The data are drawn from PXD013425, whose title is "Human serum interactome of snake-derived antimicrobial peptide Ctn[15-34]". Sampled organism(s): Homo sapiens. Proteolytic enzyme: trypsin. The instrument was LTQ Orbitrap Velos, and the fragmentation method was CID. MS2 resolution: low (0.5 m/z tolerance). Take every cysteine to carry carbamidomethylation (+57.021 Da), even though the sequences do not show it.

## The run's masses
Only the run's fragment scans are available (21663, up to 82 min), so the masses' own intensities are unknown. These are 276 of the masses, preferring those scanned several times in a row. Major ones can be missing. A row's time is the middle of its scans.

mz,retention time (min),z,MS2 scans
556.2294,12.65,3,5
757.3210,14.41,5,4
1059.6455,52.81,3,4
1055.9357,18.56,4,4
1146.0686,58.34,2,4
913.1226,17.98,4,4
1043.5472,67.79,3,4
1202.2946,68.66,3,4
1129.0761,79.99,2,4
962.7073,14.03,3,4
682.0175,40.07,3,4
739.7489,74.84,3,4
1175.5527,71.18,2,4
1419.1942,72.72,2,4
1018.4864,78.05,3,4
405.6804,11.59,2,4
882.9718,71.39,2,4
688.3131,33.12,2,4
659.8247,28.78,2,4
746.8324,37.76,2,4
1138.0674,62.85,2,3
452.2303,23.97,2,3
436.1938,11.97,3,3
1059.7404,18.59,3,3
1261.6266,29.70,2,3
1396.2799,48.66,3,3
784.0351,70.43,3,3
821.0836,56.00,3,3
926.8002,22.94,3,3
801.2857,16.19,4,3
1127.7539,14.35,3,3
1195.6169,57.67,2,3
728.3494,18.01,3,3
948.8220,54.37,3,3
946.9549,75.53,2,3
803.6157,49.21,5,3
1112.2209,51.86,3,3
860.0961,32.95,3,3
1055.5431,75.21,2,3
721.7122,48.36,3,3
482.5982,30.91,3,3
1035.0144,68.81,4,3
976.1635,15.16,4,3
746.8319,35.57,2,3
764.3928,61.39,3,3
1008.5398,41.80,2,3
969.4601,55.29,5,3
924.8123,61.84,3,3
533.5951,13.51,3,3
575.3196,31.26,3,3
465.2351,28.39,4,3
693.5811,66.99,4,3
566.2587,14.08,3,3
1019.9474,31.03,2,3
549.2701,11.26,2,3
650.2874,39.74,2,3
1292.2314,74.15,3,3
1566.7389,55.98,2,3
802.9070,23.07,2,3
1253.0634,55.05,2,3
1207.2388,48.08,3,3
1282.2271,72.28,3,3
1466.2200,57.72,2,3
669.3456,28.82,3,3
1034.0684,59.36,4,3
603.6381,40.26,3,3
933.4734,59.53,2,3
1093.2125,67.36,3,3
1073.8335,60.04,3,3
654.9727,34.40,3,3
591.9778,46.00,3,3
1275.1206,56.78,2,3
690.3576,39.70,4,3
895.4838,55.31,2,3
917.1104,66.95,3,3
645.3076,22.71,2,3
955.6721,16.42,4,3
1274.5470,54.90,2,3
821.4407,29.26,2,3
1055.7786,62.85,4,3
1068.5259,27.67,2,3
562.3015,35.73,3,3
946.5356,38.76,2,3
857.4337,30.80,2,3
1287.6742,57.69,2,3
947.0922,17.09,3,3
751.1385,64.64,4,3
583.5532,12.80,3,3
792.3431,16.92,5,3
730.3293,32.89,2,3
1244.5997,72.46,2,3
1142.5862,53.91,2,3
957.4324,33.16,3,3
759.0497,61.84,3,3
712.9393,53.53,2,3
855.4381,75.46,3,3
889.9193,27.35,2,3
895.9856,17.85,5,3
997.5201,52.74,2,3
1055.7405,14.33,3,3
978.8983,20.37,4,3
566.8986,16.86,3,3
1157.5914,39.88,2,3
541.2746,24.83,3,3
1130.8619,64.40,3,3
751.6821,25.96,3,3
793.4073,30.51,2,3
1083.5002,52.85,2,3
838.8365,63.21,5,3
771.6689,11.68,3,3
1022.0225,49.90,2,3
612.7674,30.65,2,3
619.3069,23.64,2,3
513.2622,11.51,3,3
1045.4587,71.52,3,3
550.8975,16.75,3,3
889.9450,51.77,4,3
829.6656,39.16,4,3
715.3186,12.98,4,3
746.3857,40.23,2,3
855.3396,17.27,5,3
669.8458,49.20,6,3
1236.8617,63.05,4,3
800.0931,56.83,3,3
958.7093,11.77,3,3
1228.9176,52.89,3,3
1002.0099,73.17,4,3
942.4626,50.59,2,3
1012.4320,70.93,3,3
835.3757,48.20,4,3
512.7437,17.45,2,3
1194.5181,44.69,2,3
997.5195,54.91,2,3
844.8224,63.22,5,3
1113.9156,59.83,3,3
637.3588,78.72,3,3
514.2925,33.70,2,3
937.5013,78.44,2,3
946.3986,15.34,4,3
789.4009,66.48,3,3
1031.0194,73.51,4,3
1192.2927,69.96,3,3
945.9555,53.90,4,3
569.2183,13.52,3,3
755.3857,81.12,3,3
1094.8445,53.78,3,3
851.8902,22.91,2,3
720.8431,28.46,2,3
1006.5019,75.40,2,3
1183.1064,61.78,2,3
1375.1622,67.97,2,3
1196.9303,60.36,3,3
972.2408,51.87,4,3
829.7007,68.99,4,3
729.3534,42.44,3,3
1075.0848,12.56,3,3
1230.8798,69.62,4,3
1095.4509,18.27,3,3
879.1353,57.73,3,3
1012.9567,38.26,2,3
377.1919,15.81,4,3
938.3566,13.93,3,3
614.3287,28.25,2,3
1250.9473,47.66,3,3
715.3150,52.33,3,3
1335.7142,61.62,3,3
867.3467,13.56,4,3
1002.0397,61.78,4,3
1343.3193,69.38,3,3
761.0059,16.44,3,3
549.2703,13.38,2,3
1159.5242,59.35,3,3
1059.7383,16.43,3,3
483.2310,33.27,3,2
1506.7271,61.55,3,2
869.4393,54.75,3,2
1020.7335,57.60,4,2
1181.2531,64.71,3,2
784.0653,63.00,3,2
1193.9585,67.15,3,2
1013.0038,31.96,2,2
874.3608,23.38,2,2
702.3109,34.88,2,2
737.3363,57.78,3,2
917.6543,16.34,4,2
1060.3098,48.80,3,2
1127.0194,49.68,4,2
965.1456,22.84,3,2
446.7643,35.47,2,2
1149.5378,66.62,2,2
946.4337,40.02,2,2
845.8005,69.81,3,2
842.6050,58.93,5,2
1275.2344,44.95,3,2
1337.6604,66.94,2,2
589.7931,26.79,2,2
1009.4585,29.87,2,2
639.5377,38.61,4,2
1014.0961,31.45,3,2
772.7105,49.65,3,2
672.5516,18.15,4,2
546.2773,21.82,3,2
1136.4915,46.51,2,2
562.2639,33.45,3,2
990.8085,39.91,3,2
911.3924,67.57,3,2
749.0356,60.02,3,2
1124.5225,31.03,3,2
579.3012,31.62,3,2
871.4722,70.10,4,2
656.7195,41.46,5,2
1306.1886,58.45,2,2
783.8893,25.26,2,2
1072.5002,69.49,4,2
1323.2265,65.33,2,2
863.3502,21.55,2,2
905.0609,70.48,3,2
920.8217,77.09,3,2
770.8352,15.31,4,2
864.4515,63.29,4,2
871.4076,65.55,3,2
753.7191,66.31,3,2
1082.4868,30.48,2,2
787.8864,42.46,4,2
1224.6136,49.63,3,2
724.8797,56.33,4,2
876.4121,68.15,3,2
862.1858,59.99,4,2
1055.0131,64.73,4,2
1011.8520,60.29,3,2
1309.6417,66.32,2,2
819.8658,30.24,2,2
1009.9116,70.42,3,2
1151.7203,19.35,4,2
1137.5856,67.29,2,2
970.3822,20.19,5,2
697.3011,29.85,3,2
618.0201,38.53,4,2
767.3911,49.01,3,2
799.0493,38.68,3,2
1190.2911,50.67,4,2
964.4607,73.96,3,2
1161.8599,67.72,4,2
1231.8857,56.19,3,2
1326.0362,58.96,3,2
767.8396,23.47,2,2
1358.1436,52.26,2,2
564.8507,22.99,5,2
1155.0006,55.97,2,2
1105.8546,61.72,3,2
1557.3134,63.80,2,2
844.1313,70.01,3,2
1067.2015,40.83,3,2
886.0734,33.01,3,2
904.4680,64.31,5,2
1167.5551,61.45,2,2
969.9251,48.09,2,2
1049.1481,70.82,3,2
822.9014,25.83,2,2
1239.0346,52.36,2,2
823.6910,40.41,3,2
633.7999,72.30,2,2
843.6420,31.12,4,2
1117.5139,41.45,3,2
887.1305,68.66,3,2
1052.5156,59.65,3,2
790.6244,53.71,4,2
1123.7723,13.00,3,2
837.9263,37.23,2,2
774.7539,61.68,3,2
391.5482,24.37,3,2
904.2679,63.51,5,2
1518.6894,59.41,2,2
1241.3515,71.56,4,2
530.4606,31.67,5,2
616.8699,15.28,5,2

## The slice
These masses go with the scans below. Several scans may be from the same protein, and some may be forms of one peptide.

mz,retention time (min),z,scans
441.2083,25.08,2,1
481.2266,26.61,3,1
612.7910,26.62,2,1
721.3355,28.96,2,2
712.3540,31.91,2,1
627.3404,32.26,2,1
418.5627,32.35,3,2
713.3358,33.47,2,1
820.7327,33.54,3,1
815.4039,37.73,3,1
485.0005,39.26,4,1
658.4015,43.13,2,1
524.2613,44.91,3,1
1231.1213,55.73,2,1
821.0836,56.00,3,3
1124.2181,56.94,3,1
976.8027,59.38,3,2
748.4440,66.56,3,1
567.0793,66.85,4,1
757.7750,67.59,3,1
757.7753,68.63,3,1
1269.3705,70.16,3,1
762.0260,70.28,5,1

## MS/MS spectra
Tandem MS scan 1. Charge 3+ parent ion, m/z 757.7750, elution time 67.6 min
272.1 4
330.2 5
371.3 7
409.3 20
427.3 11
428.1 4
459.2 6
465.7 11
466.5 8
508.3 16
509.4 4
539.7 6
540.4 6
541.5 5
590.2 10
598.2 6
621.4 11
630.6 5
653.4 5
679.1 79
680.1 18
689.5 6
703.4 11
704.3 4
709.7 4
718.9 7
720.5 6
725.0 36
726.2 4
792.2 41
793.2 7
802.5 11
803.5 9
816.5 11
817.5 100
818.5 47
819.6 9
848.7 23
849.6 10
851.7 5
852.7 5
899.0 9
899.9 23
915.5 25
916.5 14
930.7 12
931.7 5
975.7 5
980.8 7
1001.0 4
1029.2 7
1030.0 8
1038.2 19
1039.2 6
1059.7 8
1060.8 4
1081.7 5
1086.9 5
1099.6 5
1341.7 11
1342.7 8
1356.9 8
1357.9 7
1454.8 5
Matches:
#1 VPS[Formyl]YTLILPSLELPVLHVPR (80%)
Source protein: Apolipoprotein B-100 (APOB, P04114), if the peptide is right
Ions assigned: 272.1 y2 | 371.3 y3 | 409.3 y7++ | 465.7 y8++ | 508.3 y4 | 509.4 y4 M+1 | 621.4 y5 | 630.6 y11++ | 679.1 y12++ | 689.5 b6 | 703.4 y6-NH3 | 704.3 y6-NH3 M+1 | 720.5 y6 | 725.0 y19+++ | 792.2 y14++ | 802.5 b7 | 817.5 y7 | 818.5 y7 M+1 | 848.7 y15++ | 899.0 y16++ | 915.5 b8 | 916.5 b8 M+1 | 930.7 y8 | 931.7 y8 M+1 | 980.8 y17++ | 1029.2 y18-H2O++ | 1038.2 y18++ | 1059.7 y9 | 1060.8 y9 M+1 | 1081.7 b10-H2O | 1086.9 y19++ | 1099.6 b10 | 1341.7 b12 | 1342.7 b12 M+1 | 1356.9 y12 | 1357.9 y12 M+1 | 1454.8 b13

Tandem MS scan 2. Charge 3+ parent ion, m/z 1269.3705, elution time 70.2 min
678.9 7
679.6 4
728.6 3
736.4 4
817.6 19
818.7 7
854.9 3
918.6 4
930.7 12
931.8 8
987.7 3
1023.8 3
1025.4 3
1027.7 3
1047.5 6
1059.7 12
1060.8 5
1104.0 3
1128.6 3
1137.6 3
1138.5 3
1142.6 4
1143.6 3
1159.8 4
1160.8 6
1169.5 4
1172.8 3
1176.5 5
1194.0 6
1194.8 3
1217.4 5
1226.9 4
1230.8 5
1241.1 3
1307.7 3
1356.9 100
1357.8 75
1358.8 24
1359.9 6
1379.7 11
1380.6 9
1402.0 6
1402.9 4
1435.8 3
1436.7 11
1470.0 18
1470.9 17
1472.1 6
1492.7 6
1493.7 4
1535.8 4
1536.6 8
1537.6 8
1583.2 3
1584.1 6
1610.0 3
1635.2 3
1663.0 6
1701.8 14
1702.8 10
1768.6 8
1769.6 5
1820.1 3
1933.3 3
Matches:
#1 AVSM[Oxidation]PSFSILGSDVRVPSYTLILPSLELPVLHVPR (90%)
Source protein: Apolipoprotein B-100 (APOB, P04114)
Ions assigned: 736.4 b7 | 817.6 y7 | 818.7 y7 M+1 | 918.6 b9-H2O | 930.7 y8 | 931.8 y8 M+1 | 1059.7 y9 | 1060.8 y9 M+1 | 1172.8 y10 | 1356.9 y12 | 1357.8 y12 M+1 | 1379.7 y25++ | 1470.0 y13 | 1470.9 y13 M+1 | 1583.2 y14 | 1663.0 b16 | 1701.8 y31++

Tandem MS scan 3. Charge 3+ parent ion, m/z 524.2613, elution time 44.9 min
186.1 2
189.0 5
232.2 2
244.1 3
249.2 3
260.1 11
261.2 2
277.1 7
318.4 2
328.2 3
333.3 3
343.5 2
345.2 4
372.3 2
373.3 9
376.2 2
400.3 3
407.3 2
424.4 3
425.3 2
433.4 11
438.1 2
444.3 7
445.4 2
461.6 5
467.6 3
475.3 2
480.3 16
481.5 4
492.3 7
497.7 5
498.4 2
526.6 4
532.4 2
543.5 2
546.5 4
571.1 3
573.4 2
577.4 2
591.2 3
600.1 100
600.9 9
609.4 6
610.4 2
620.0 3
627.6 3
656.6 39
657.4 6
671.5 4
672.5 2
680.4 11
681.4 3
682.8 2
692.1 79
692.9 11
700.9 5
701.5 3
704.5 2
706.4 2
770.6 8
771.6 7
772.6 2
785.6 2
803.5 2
Matches:
#1 GMALFGEGKAEFTGR (99%)
Source protein: Apolipoprotein B-100 (APOB, P04114)
Ions assigned: 260.1 b3 | 333.3 y3 | 373.3 b4 | 433.4 y8++ | 480.3 y4 | 481.5 y4 M+1 | 577.4 b6 | 600.1 y11++ | 609.4 y5 | 610.4 y5 M+1 | 620.0 b12++ | 656.6 y12++ | 680.4 y6 | 681.4 y6 M+1 | 692.1 y13++ | 706.4 b7

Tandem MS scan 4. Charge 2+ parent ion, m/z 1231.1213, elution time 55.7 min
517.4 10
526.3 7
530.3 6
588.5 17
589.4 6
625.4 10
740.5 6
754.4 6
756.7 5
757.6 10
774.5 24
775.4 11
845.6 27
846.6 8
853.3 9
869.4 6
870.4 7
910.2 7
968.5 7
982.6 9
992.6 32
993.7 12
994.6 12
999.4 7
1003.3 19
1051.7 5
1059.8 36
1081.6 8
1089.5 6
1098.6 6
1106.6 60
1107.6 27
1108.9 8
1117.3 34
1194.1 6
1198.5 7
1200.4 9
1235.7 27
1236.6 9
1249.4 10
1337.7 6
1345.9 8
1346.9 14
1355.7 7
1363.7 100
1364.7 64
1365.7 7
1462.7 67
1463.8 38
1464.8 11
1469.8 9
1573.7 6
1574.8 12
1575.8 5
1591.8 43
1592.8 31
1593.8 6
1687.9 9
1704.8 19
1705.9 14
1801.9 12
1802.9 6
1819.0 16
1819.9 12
Matches:
#1 IDDIWNLEVKENFAGEATLQR (99%)
Source protein: Apolipoprotein B-100 (APOB, P04114)
Ions assigned: 517.4 y4 | 588.5 y5 | 589.4 y5 M+1 | 625.4 b5-H2O | 740.5 b6-NH3 | 757.6 b6 | 774.5 y7 | 775.4 y7 M+1 | 845.6 y8 | 846.6 y8 M+1 | 853.3 b7-NH3 | 870.4 b7 | 910.2 y16++ | 982.6 b8-NH3 | 992.6 y9 | 993.7 y9 M+1 | 999.4 b8 | 1003.3 y17++ | 1059.8 y18++ | 1081.6 b9-NH3 | 1089.5 y10-NH3 | 1098.6 b9 | 1106.6 y10 | 1107.6 y10 M+1 | 1117.3 y19++ | 1235.7 y11 | 1236.6 y11 M+1 | 1337.7 b11-H2O | 1355.7 b11 | 1363.7 y12 | 1364.7 y12 M+1 | 1462.7 y13 | 1463.8 y13 M+1 | 1469.8 b12 | 1573.7 y14-H2O | 1574.8 y14-NH3 | 1575.8 y14-NH3 M+1 | 1591.8 y14 | 1592.8 y14 M+1 | 1687.9 b14 | 1704.8 y15 | 1705.9 y15 M+1 | 1801.9 y16-NH3 | 1802.9 y16-NH3 M+1 | 1819.0 y16 | 1819.9 y16 M+1

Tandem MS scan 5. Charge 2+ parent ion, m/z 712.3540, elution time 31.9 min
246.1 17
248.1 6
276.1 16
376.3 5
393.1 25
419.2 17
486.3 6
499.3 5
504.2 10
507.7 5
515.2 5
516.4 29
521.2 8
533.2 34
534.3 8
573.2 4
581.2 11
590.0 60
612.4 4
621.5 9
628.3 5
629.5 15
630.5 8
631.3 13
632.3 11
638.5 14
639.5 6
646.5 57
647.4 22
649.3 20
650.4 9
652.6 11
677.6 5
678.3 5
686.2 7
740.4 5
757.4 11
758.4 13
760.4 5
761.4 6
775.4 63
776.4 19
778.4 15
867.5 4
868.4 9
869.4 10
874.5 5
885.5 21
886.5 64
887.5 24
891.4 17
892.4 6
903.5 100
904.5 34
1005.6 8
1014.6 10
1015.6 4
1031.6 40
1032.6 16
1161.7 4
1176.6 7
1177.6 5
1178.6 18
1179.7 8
Matches:
#1 MNFKQELNGNTK (99%)
Source protein: Apolipoprotein B-100 (APOB, P04114)
Ions assigned: 246.1 b2 | 248.1 y2 | 376.3 b3-NH3 | 393.1 b3 | 419.2 y4 | 504.2 b4-NH3 | 515.2 y5-H2O | 516.4 y9++ | 521.2 b4 | 533.2 y5 | 534.3 y5 M+1 | 590.0 y10++ | 628.3 y6-H2O | 631.3 b5-H2O | 646.5 y6 | 647.4 y6 M+1 | 649.3 b5 | 650.4 b5 M+1 | 757.4 y7-H2O | 758.4 y7-NH3 | 760.4 b6-H2O | 761.4 b6-NH3 | 775.4 y7 | 776.4 y7 M+1 | 778.4 b6 | 874.5 b7-NH3 | 885.5 y8-H2O | 886.5 y8-NH3 | 887.5 y8-NH3 M+1 | 891.4 b7 | 892.4 b7 M+1 | 903.5 y8 | 904.5 y8 M+1 | 1005.6 b8 | 1014.6 y9-NH3 | 1015.6 y9-NH3 M+1 | 1031.6 y9 | 1032.6 y9 M+1 | 1161.7 y10-NH3 | 1176.6 b10 | 1177.6 b10 M+1 | 1178.6 y10 | 1179.7 y10 M+1

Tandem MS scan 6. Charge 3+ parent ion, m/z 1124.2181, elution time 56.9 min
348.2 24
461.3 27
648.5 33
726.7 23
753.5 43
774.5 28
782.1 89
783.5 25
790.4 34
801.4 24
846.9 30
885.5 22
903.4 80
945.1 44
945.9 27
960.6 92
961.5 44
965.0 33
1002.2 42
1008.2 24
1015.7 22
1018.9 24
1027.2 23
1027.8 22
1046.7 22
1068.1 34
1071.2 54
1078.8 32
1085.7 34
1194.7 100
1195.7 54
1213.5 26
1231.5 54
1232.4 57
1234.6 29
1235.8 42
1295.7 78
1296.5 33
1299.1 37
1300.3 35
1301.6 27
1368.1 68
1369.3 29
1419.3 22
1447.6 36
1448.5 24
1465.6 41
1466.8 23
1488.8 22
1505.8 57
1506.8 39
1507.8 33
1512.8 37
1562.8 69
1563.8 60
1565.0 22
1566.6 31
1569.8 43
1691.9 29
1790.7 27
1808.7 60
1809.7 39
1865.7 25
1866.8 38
Matches:
#1 FSDEGTHESQISFTIEGPLTSFGLSNKINSK (99%)
Source protein: Apolipoprotein B-100 (APOB, P04114)
Ions assigned: 348.2 y3 | 461.3 y4 | 648.5 y12++ | 753.5 y14++ | 782.1 y15++ | 790.4 y7 | 846.9 y16++ | 885.5 y8-H2O | 960.6 y9 | 961.5 y9 M+1 | 965.0 y27+++ | 1008.2 y28+++ | 1027.2 y19++ | 1046.7 b29+++ | 1194.7 y11 | 1195.7 y11 M+1 | 1213.5 b11-H2O | 1231.5 b11 | 1234.6 b23++ or y23++ | 1295.7 y12 | 1296.5 y12 M+1 | 1299.1 y24++ | 1301.6 b12-NH3 | 1368.1 y25++ | 1447.6 b13-H2O | 1448.5 b13-H2O M+1 | 1465.6 b13 | 1488.8 y14-NH3 | 1505.8 y14 | 1506.8 y14 M+1 | 1562.8 y15 | 1563.8 y15 M+1 | 1566.6 b14 | 1691.9 y16 | 1790.7 b16-H2O | 1808.7 b16 | 1809.7 b16 M+1 | 1865.7 b17

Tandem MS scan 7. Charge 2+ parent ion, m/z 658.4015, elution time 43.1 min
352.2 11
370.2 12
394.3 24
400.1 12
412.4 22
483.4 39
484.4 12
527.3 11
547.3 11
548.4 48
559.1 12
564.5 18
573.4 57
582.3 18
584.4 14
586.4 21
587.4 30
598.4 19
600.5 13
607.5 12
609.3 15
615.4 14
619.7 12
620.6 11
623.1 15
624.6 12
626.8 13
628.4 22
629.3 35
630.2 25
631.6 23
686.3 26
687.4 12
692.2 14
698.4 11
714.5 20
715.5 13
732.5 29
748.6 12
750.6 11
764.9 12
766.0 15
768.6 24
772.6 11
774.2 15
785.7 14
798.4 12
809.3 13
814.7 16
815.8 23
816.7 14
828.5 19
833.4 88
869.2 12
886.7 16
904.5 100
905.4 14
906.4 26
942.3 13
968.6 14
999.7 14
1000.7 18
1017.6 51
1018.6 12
Matches:
#1 GLKLATALSLSNK (99%)
Source protein: Apolipoprotein B-100 (APOB, P04114)
Ions assigned: 394.3 b4-H2O | 412.4 b4 | 483.4 b5 | 484.4 b5 M+1 | 548.4 y5 | 573.4 y11++ | 584.4 b6 | 732.5 y7 | 750.6 b8-H2O | 768.6 b8 | 833.4 y8 | 904.5 y9 | 905.4 y9 M+1 | 968.6 b10 | 1017.6 y10 | 1018.6 y10 M+1

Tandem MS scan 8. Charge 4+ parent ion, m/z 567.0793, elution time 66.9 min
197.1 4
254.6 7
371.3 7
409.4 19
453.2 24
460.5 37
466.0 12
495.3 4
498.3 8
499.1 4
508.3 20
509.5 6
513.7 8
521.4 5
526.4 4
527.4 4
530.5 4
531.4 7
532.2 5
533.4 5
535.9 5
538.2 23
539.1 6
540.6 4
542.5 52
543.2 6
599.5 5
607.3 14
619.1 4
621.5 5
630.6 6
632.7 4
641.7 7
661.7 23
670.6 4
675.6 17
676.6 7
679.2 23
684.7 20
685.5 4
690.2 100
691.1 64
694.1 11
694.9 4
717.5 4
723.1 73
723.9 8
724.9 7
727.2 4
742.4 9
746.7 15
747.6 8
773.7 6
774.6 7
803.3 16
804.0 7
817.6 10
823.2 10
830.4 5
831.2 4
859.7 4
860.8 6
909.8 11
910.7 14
Matches:
#1 VPSYTLILPSLELPVLHVPR + a sodium ion in place of a proton (+21.982 Da) (site open) (90%)
Source protein: Apolipoprotein B-100 (APOB, P04114)
Ions assigned: 197.1 b2 | 371.3 y3 | 409.4 y7++ | 460.5 y12+++ | 466.0 y8++ | 498.3 y13+++ | 508.3 y4 | 509.5 y4 M+1 | 607.3 y16+++ | 621.5 y5 | 661.7 y17+++ | 690.2 y12++ | 723.1 y19+++ | 746.7 y13++ | 774.6 b7 | 803.3 y14++ | 817.6 y7 | 823.2 b15++

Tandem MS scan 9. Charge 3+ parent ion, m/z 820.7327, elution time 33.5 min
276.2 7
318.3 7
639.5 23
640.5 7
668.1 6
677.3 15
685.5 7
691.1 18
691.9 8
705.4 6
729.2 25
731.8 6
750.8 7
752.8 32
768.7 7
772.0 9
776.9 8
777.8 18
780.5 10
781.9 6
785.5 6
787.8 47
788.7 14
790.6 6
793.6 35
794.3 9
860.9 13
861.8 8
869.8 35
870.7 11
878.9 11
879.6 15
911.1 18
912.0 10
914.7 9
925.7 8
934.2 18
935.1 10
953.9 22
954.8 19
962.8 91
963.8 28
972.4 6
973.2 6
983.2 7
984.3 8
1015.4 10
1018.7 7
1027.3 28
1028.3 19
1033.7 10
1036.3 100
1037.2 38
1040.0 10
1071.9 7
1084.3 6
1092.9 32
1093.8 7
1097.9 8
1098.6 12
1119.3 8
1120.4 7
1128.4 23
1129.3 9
Matches:
#1 GM[Oxidation]ALFGEGKAEFTGRHDAHLN[Deamidated]GK (85%)
Source protein: Apolipoprotein B-100 (APOB, P04114)
Ions assigned: 276.2 b3 | 677.3 y12++ or b19+++ | 729.2 y20+++ | 752.8 y21+++ | 777.8 y14++ | 869.8 y16++ | 911.1 b17++ | 925.7 y17-H2O++ | 962.8 y18++ | 1015.4 b19++ | 1036.3 y19++ | 1092.9 y20++ | 1128.4 y21++

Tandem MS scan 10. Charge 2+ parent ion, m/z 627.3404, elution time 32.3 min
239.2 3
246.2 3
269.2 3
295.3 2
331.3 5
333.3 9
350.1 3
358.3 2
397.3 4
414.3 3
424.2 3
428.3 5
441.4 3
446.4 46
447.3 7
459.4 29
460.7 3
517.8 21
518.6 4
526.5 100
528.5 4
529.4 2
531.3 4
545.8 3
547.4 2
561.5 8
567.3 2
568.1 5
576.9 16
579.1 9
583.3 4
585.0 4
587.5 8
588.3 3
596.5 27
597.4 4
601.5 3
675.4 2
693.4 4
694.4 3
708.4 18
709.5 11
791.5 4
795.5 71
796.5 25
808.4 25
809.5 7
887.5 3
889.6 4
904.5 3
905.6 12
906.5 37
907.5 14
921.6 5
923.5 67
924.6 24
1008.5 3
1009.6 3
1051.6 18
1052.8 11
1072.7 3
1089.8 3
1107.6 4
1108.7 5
Matches:
#1 TTKQSFDLSVK (99%)
Source protein: Apolipoprotein B-100 (APOB, P04114)
Ions assigned: 246.2 y2 | 331.3 b3 | 333.3 y3 | 428.3 y4-H2O | 441.4 b4-H2O | 446.4 y4 | 447.3 y4 M+1 | 459.4 b4 | 526.5 y9++ | 561.5 y5 | 576.9 y10++ | 675.4 b6-H2O | 693.4 b6 | 708.4 y6 | 791.5 b7-NH3 | 795.5 y7 | 796.5 y7 M+1 | 808.4 b7 | 809.5 b7 M+1 | 904.5 b8-NH3 | 905.6 y8-H2O | 906.5 y8-NH3 | 907.5 y8-NH3 M+1 | 921.6 b8 | 923.5 y8 | 924.6 y8 M+1 | 1008.5 b9 | 1051.6 y9 | 1052.8 y9 M+1 | 1107.6 b10

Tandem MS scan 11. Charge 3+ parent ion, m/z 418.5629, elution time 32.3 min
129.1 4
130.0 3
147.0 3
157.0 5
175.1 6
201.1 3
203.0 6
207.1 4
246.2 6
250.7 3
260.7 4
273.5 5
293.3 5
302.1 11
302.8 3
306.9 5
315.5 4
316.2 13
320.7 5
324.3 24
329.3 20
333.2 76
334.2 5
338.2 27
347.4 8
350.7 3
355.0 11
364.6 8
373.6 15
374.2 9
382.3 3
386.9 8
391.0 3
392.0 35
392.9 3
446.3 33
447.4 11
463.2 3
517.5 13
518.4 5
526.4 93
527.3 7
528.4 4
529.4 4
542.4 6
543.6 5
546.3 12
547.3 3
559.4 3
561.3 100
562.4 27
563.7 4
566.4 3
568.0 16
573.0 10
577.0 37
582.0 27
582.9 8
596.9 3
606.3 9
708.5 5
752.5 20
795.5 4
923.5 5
The same neutral mass as scan 10, in a different charge state and at about the same time. Shared peaks include that scan's y3, y4, y5, y6, y7, y8, y9++ and y10++.
Matches:
#1 TTKQSFDLSVK (99%)
Source protein: Apolipoprotein B-100 (APOB, P04114)
Ions assigned: 129.1 y1-H2O | 147.0 y1 | 175.1 a2 | 203.0 b2 | 246.2 y2 | 316.2 y3-NH3 | 333.2 y3 | 338.2 b6-H2O++ | 347.4 b6++ | 355.0 y6++ | 446.3 y4 | 447.4 y4 M+1 | 517.5 y9-H2O++ | 526.4 y9++ | 546.3 b5 | 547.3 b5 M+1 | 561.3 y5 | 562.4 y5 M+1 | 568.0 y10-H2O++ | 577.0 y10++ | 708.5 y6 | 795.5 y7 | 923.5 y8

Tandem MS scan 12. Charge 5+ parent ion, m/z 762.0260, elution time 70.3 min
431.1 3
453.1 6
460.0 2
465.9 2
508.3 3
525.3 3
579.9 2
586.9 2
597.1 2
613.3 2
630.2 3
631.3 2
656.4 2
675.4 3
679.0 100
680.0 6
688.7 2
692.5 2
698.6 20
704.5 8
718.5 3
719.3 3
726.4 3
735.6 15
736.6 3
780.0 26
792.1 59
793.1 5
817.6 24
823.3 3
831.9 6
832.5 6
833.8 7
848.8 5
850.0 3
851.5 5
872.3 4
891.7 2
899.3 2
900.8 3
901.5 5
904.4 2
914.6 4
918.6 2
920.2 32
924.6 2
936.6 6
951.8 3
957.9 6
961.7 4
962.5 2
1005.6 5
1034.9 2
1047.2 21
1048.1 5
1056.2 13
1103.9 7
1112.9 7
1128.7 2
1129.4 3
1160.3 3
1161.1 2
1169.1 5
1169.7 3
Matches:
#1 AVSM[Oxidation]PSFSILGSDVRVPSYTLILPSLELPVLHVPR (99%)
Source protein: Apolipoprotein B-100 (APOB, P04114)
Ions assigned: 508.3 y4 | 679.0 y12++ | 735.6 y13++ | 792.1 y14++ | 817.6 y7 | 823.3 b8 | 920.2 y25+++ | 1005.6 b19++ | 1047.2 b20-H2O++ | 1056.2 b20++

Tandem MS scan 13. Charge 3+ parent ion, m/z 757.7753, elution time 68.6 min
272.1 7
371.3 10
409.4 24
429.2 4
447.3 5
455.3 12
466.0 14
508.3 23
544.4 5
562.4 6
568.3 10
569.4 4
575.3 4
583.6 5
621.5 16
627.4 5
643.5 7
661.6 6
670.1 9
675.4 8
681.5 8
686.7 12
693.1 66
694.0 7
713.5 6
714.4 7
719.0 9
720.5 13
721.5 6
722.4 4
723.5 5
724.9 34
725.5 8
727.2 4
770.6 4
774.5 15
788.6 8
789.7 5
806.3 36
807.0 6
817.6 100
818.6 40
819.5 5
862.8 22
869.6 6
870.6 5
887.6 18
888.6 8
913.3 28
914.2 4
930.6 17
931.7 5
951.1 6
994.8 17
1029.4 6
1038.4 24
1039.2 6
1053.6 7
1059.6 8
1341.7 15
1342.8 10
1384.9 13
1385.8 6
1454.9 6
Against scan 8, this peptide measures about 6.02 Da heavier. The peaks in common include that scan's b7, y3, y4, y5, y7, y7++ and y8++. Moved by the same mass, divided by the ion's charge: scan 8's y12++ to 693.1, y14++ to 806.3, y19+++ to 724.9.
Matches:
#1 VPSYTLILPS[Formyl]LELPVLHVPR (80%)
Source protein: Apolipoprotein B-100 (APOB, P04114), if the peptide is right
Ions assigned: 272.1 y2 | 371.3 y3 | 409.4 y7++ | 429.2 b4-H2O | 447.3 b4 | 466.0 y8++ | 508.3 y4 | 621.5 y5 | 643.5 b6-H2O | 686.7 y18-H2O+++ or y18-NH3+++ | 693.1 y12++ | 719.0 b13-H2O++ or y19-H2O+++ | 720.5 y6 | 721.5 y6 M+1 | 724.9 y19+++ | 774.5 b7 | 806.3 y14++ | 817.6 y7 | 818.6 y7 M+1 | 862.8 y15++ | 869.6 b8-H2O | 887.6 b8 | 888.6 b8 M+1 | 913.3 y16++ | 930.6 y8 | 931.7 y8 M+1 | 951.1 b17++ | 994.8 y17++ | 1038.4 y18++ | 1059.6 y9 | 1341.7 b12 | 1342.8 b12 M+1 | 1384.9 y12 | 1385.8 y12 M+1 | 1454.9 b13

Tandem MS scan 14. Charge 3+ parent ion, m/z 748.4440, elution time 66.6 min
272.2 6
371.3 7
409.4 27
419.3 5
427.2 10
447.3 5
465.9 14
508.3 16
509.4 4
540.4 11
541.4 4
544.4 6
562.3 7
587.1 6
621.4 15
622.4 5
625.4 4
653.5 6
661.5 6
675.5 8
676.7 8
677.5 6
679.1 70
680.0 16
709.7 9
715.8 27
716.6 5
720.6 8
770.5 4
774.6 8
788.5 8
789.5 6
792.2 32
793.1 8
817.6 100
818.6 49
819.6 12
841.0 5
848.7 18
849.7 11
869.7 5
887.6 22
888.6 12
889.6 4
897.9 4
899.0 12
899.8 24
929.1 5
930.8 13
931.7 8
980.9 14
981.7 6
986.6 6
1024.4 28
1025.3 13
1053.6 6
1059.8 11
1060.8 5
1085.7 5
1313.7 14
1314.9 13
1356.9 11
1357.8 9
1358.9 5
Against scan 8, this peptide measures about 21.98 Da lighter. Recurring here: scan 8's b7, y3, y4, y5, y7, y7++ and y8++. Moved by the same mass, divided by the ion's charge: that scan's y12++ to 679.1, y14++ to 792.2, y19+++ to 715.8.
Matches:
#1 VPSYTLILPSLELPVLHVPR (99%)
Source protein: Apolipoprotein B-100 (APOB, P04114)
Ions assigned: 272.2 y2 | 371.3 y3 | 409.4 y7++ | 419.3 a4 | 447.3 b4 | 465.9 y8++ | 508.3 y4 | 509.4 y4 M+1 | 587.1 y10++ | 621.4 y5 | 622.4 y5 M+1 | 679.1 y12++ | 715.8 y19+++ | 720.6 y6 | 774.6 b7 | 792.2 y14++ | 817.6 y7 | 818.6 y7 M+1 | 848.7 y15++ | 887.6 b8 | 888.6 b8 M+1 | 899.0 y16++ | 930.8 y8 | 931.7 y8 M+1 | 980.9 y17++ | 986.6 b18++ | 1024.4 y18++ | 1053.6 b10-H2O | 1059.8 y9 | 1060.8 y9 M+1 | 1313.7 b12 | 1314.9 b12 M+1 | 1356.9 y12 | 1357.8 y12 M+1

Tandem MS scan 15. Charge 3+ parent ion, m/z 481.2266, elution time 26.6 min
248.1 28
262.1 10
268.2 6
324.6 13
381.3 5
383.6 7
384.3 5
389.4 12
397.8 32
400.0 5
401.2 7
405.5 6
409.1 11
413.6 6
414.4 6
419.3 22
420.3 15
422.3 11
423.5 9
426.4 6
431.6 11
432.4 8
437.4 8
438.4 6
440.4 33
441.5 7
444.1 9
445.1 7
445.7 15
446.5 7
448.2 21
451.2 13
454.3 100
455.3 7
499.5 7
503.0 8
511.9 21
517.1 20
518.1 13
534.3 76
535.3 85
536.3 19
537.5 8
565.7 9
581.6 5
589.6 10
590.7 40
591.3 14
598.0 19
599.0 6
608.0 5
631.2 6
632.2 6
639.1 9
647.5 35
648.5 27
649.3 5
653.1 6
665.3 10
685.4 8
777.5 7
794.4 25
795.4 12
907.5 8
Matches:
#1 M[Oxidation]NFKQELN[Deamidated]GN[Deamidated]TK (99%)
Source protein: Apolipoprotein B-100 (APOB, P04114)
Ions assigned: 248.1 y2 | 262.1 b2 | 397.8 b6++ | 409.1 b3 | 454.3 b7++ | 503.0 b8-H2O++ | 511.9 b8++ | 535.3 y5 | 536.3 y5 M+1 | 590.7 y10++ | 598.0 b10++ | 647.5 y11++ or b5-H2O | 665.3 b5 | 777.5 y7 | 794.4 b6 | 795.4 b6 M+1 | 907.5 b7

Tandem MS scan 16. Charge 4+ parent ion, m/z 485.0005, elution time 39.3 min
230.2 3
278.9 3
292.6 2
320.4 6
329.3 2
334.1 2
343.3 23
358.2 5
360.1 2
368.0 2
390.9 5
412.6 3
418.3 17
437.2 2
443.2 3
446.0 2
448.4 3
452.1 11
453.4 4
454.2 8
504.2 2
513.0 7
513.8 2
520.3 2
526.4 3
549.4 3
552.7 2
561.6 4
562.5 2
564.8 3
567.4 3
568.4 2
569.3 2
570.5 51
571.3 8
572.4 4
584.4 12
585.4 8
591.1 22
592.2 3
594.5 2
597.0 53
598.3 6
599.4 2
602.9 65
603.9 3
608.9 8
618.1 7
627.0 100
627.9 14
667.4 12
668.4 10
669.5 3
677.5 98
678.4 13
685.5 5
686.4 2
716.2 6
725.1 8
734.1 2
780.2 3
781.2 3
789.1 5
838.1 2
Matches:
#1 IN[Deamidated]NQLTLDSNTKYFHK (55%)
#2 INN[Deamidated]QLTLDSNTKYFHK (35%)
#3 INNQ[Deamidated]LTLDSNTKYFHK (10%)
Positional isomers that this scan does not fully resolve.
Source protein: Apolipoprotein B-100 (APOB, P04114)
Ions assigned for the leading candidate: 343.3 b3 | 418.3 y10+++ | 452.1 y11+++ | 454.2 b4-NH3 | 513.0 y8++ | 570.5 y9++ | 584.4 b5 | 627.0 y10++ | 667.4 b6-H2O | 677.5 y11++ | 685.5 b6 | 686.4 b6 M+1 | 725.1 y12-H2O++ | 734.1 y12++

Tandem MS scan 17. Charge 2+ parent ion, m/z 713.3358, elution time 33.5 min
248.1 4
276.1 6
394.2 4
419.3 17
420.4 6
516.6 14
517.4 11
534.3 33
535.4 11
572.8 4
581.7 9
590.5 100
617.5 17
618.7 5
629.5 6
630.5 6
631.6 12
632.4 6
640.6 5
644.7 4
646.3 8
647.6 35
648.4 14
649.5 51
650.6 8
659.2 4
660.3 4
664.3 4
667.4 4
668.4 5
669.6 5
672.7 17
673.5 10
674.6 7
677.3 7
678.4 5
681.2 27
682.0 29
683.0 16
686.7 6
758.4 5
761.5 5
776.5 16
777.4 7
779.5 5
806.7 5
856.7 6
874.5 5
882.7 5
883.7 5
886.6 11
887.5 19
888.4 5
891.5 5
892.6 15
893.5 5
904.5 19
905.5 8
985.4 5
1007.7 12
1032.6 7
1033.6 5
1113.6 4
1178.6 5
Compared with scan 5, the neutral mass is about 1.96 Da heavier. Shared peaks include scan 5's y2, y4 and y10++.
Matches:
#1 MN[Deamidated]FKQELN[Deamidated]GNTK (95%)
#2 MN[Deamidated]FKQELNGN[Deamidated]TK (5%)
Positional isomers that this scan does not fully resolve.
Source protein: Apolipoprotein B-100 (APOB, P04114)
Ions assigned for the leading candidate: 248.1 y2 | 394.2 b3 | 419.3 y4 | 420.4 y4 M+1 | 534.3 y5 | 535.4 y5 M+1 | 590.5 y10++ | 629.5 y6-H2O | 647.6 y6 | 758.4 y7-H2O | 761.5 b6-H2O | 776.5 y7 | 777.4 y7 M+1 | 779.5 b6 | 874.5 b7-H2O | 886.6 y8-H2O | 887.5 y8-NH3 | 888.4 y8-NH3 M+1 | 892.6 b7 | 893.5 b7 M+1 | 904.5 y8 | 905.5 y8 M+1 | 1007.7 b8 | 1032.6 y9 | 1033.6 y9 M+1 | 1178.6 b10

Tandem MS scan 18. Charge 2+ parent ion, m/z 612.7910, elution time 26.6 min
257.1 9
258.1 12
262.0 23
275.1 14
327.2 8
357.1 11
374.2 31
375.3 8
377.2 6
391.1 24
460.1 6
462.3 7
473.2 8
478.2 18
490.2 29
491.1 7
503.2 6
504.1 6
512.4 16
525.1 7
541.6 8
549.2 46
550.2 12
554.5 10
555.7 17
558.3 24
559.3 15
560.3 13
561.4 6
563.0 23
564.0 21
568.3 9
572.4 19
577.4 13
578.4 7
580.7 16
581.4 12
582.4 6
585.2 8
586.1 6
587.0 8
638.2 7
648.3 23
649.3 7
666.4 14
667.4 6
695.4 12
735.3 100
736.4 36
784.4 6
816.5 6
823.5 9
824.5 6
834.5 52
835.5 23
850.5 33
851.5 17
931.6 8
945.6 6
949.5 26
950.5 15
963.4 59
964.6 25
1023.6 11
Matches:
#1 NM[Oxidation]EVSVATTT[Formyl]K (85%)
#2 NM[Oxidation]EVSVATT[Formyl]TK (5%)
Positional isomers that this scan does not fully resolve.
Source protein: Apolipoprotein B-100 (APOB, P04114)
Ions assigned for the leading candidate: 258.1 y2-H2O | 262.0 b2 | 275.1 y5++ | 377.2 y3 | 391.1 b3 | 462.3 a4 | 473.2 b4-NH3 | 478.2 y4 | 490.2 b4 | 491.1 b4 M+1 | 549.2 y5 | 550.2 y5 M+1 | 555.7 y10++ | 648.3 y6 | 649.3 y6 M+1 | 735.3 y7 | 736.4 y7 M+1 | 816.5 y8-H2O | 834.5 y8 | 835.5 y8 M+1 | 945.6 y9-H2O | 949.5 b9 | 950.5 b9 M+1 | 963.4 y9 | 964.6 y9 M+1

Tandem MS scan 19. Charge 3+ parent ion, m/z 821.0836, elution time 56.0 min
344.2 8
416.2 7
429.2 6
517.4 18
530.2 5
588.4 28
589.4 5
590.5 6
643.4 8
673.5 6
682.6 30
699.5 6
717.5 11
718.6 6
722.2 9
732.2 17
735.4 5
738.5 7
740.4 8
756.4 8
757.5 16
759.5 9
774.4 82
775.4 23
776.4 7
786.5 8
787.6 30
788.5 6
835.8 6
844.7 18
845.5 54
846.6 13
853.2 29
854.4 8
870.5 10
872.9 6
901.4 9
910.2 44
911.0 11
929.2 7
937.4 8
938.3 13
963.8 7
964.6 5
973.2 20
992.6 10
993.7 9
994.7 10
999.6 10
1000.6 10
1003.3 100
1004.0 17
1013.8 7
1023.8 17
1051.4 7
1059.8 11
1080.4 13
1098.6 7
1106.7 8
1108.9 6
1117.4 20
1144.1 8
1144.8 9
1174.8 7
Same neutral mass as scan 4, in a different charge state and at about the same time. The peaks in common include scan 4's y7, y8, y9, y10, y16++, y17++, y18++ and y19++.
Matches:
#1 IDDIWNLEVKENFAGEATLQR (99%)
Source protein: Apolipoprotein B-100 (APOB, P04114)
Ions assigned: 344.2 b3 | 416.2 y3 | 517.4 y4 | 588.4 y5 | 589.4 y5 M+1 | 643.4 b5 | 673.5 y12-H2O++ | 682.6 y12++ | 699.5 y6-H2O | 717.5 y6 | 718.6 y6 M+1 | 732.2 y13++ | 735.4 b12++ | 740.4 b6-NH3 | 756.4 y7-H2O | 757.5 b6 or y7-NH3 | 774.4 y7 | 775.4 y7 M+1 | 787.6 y14-H2O++ | 845.5 y8 | 846.6 y8 M+1 | 853.2 y15++ | 870.5 b7 | 910.2 y16++ | 937.4 b16++ | 973.2 b17++ | 992.6 y9 | 999.6 b8 | 1003.3 y17++ | 1023.8 b18++ | 1059.8 y18++ | 1080.4 b19++ | 1098.6 b9 | 1106.7 y10 | 1117.4 y19++ | 1144.1 b20++ | 1174.8 y20++

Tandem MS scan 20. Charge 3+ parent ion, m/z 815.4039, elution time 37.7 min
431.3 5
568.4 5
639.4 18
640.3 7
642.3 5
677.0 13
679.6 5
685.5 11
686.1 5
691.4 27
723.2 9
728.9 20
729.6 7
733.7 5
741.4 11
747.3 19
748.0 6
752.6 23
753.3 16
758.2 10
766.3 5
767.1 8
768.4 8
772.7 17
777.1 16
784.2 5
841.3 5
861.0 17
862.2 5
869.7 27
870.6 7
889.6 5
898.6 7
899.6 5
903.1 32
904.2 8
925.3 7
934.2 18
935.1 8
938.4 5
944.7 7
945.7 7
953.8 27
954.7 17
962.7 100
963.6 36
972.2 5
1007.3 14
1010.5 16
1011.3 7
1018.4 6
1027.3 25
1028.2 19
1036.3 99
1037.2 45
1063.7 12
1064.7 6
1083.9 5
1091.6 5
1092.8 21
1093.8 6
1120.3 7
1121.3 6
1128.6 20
Matches:
#1 GMALFGEGKAEFTGRHDAHLNGK as its M+1 isotope (98%)
Source protein: Apolipoprotein B-100 (APOB, P04114)
Ions assigned: 431.3 y4 | 568.4 y5 | 639.4 y6 | 640.3 y6 M+1 | 677.0 y12++ | 691.4 y19+++ | 728.9 y20+++ | 741.4 y13++ | 752.6 y21+++ | 777.1 y14++ or b15++ | 869.7 y16++ | 903.1 b17++ | 934.2 y17++ | 962.7 y18++ | 1007.3 b19++ | 1036.3 y19++ | 1063.7 b20++ | 1091.6 b11 | 1092.8 y20++

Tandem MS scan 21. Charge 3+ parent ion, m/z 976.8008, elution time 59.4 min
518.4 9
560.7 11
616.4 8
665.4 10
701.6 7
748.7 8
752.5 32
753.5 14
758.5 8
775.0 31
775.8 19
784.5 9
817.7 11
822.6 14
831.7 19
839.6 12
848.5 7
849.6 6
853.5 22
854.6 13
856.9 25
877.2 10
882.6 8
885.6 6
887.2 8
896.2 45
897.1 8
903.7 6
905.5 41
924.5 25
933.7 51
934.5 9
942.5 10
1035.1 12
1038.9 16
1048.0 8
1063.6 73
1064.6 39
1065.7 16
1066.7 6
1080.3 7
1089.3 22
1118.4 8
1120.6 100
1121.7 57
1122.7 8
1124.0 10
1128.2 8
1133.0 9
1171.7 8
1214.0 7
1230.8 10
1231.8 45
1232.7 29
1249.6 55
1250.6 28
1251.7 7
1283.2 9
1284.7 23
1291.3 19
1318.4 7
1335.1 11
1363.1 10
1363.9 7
Against scan 6, the neutral mass is about 442.25 Da lighter. Moved by the same mass: scan 6's y9 to 518.4 (y5 here), y11 to 752.5 (y7 here), y12 to 853.5 (y8 here), y14 to 1063.6 (y10 here), y15 to 1120.6 (y11 here).
Matches:
#1 FSDEGTHESQISFTIEGPLTSFGLSNK (99%)
Source protein: Apolipoprotein B-100 (APOB, P04114)
Ions assigned: 518.4 y5 | 665.4 y6 | 752.5 y7 | 753.5 y7 M+1 | 775.0 b14-H2O++ | 817.7 y23+++ | 831.7 b15-H2O++ | 853.5 y8 | 854.6 y8 M+1 | 896.2 b16-H2O++ | 924.5 b17-H2O++ | 933.7 b17++ | 1063.6 y10 | 1064.6 y10 M+1 | 1080.3 b20-H2O++ | 1089.3 b20++ | 1118.4 b10 | 1120.6 y11 | 1121.7 y11 M+1 | 1231.8 b11 or y12-H2O | 1249.6 y12 | 1250.6 y12 M+1 | 1291.3 b24++

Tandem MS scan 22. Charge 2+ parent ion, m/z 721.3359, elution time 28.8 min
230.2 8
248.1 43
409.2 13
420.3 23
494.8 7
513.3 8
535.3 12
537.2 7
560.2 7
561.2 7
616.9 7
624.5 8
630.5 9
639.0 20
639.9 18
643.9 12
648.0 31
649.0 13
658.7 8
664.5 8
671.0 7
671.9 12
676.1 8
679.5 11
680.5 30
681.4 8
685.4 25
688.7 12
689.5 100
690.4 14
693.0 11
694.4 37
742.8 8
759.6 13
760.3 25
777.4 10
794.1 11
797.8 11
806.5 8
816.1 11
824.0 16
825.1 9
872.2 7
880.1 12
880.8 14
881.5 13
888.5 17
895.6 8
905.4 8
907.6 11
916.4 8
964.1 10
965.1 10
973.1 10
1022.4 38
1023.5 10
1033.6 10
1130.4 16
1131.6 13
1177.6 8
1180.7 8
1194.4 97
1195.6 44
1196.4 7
The same neutral mass as scan 15, in a different charge state, but 2 min later. The peaks in common include scan 15's b3, b6, y2, y5 and y7.
Matches:
#1 M[Oxidation]NFKQELN[Deamidated]GN[Deamidated]TK (99%)
Source protein: Apolipoprotein B-100 (APOB, P04114)
Ions assigned: 230.2 y2-H2O | 248.1 y2 | 409.2 b3 | 420.3 y4 | 535.3 y5 | 537.2 b4 | 648.0 y11++ or y6 | 760.3 y7-NH3 | 777.4 y7 | 794.1 b6 | 905.4 y8 | 1022.4 b8 | 1023.5 b8 M+1 | 1033.6 y9 | 1177.6 b10-NH3 | 1180.7 y10 | 1194.4 b10 | 1195.6 b10 M+1

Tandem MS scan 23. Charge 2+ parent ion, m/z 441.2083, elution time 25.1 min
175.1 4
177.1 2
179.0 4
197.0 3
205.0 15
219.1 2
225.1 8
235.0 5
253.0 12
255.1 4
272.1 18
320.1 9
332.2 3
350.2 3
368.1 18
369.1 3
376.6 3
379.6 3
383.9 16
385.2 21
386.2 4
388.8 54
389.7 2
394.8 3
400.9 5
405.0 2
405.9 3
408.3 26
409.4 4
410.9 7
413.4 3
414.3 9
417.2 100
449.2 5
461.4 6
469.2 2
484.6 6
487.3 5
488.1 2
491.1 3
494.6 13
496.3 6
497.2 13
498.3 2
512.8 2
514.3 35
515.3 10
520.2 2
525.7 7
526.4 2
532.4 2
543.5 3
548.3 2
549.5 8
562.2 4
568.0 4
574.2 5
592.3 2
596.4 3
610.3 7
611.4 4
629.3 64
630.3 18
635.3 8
Matches:
#1 [Formyl]-SHDELPR (45%)
#2 S[Formyl]HDELPR (45%)
Positional isomers that this scan does not fully resolve.
Source protein: Apolipoprotein B-100 (APOB, P04114)
Ions assigned for the leading candidate: 175.1 y1 | 225.1 a2 | 235.0 b2-H2O | 253.0 b2 | 255.1 y2-NH3 | 272.1 y2 | 350.2 b3-H2O | 368.1 b3 | 369.1 b3 M+1 | 383.9 y6++ | 385.2 y3 | 386.2 y3 M+1 | 496.3 y4-H2O | 497.2 b4 | 498.3 b4 M+1 | 514.3 y4 | 515.3 y4 M+1 | 592.3 b5-H2O | 610.3 b5 | 629.3 y5 | 630.3 y5 M+1

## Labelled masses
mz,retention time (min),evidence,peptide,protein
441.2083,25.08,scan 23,[Formyl]-SHDELPR (site uncertain),APOB
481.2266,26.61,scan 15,M[Oxidation]NFKQELN[Deamidated]GN[Deamidated]TK,APOB
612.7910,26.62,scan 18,NM[Oxidation]EVSVATTT[Formyl]K (site uncertain),APOB
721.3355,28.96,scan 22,M[Oxidation]NFKQELN[Deamidated]GN[Deamidated]TK,APOB
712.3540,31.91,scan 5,MNFKQELNGNTK,APOB
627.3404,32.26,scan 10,TTKQSFDLSVK,APOB
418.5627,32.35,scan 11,TTKQSFDLSVK,APOB
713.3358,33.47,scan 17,MN[Deamidated]FKQELN[Deamidated]GNTK (site uncertain),APOB
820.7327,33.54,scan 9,GM[Oxidation]ALFGEGKAEFTGRHDAHLN[Deamidated]GK,APOB
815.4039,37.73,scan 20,GMALFGEGKAEFTGRHDAHLNGK as its M+1 isotope,APOB
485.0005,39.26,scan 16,IN[Deamidated]NQLTLDSNTKYFHK (site uncertain),APOB
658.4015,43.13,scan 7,GLKLATALSLSNK,APOB
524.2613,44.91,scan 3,GMALFGEGKAEFTGR,APOB
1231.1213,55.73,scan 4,IDDIWNLEVKENFAGEATLQR,APOB
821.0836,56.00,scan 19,IDDIWNLEVKENFAGEATLQR,APOB
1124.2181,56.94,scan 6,FSDEGTHESQISFTIEGPLTSFGLSNKINSK,APOB
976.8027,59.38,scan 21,FSDEGTHESQISFTIEGPLTSFGLSNK,APOB
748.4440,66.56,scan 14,VPSYTLILPSLELPVLHVPR,APOB
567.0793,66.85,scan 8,VPSYTLILPSLELPVLHVPR with a sodium ion in place of a proton (+21.982 Da) (unlocalised),APOB
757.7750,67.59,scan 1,VPS[Formyl]YTLILPSLELPVLHVPR (uncertain),"APOB, if the peptide is right"
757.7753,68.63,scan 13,VPSYTLILPS[Formyl]LELPVLHVPR (uncertain),"APOB, if the peptide is right"
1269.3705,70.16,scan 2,AVSM[Oxidation]PSFSILGSDVRVPSYTLILPSLELPVLHVPR,APOB
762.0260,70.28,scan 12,AVSM[Oxidation]PSFSILGSDVRVPSYTLILPSLELPVLHVPR,APOB

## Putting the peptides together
- Scans 2, 3, 4, 5, 6, 7, 8, 9, 10, 11, 12, 14, 15, 16, 17, 18, 19, 20, 21, 22 and 23: 13 peptides of Apolipoprotein B-100 (APOB, P04114). These scans cover residues 2877-2892, 2936-2966, 3006-3028, 3164-3174, 3238-3244, 3277-3311, 3392-3404, 3420-3430, 3438-3449 and 3538-3558 of its 4563 residues. Scans 1 and 13 may belong here too.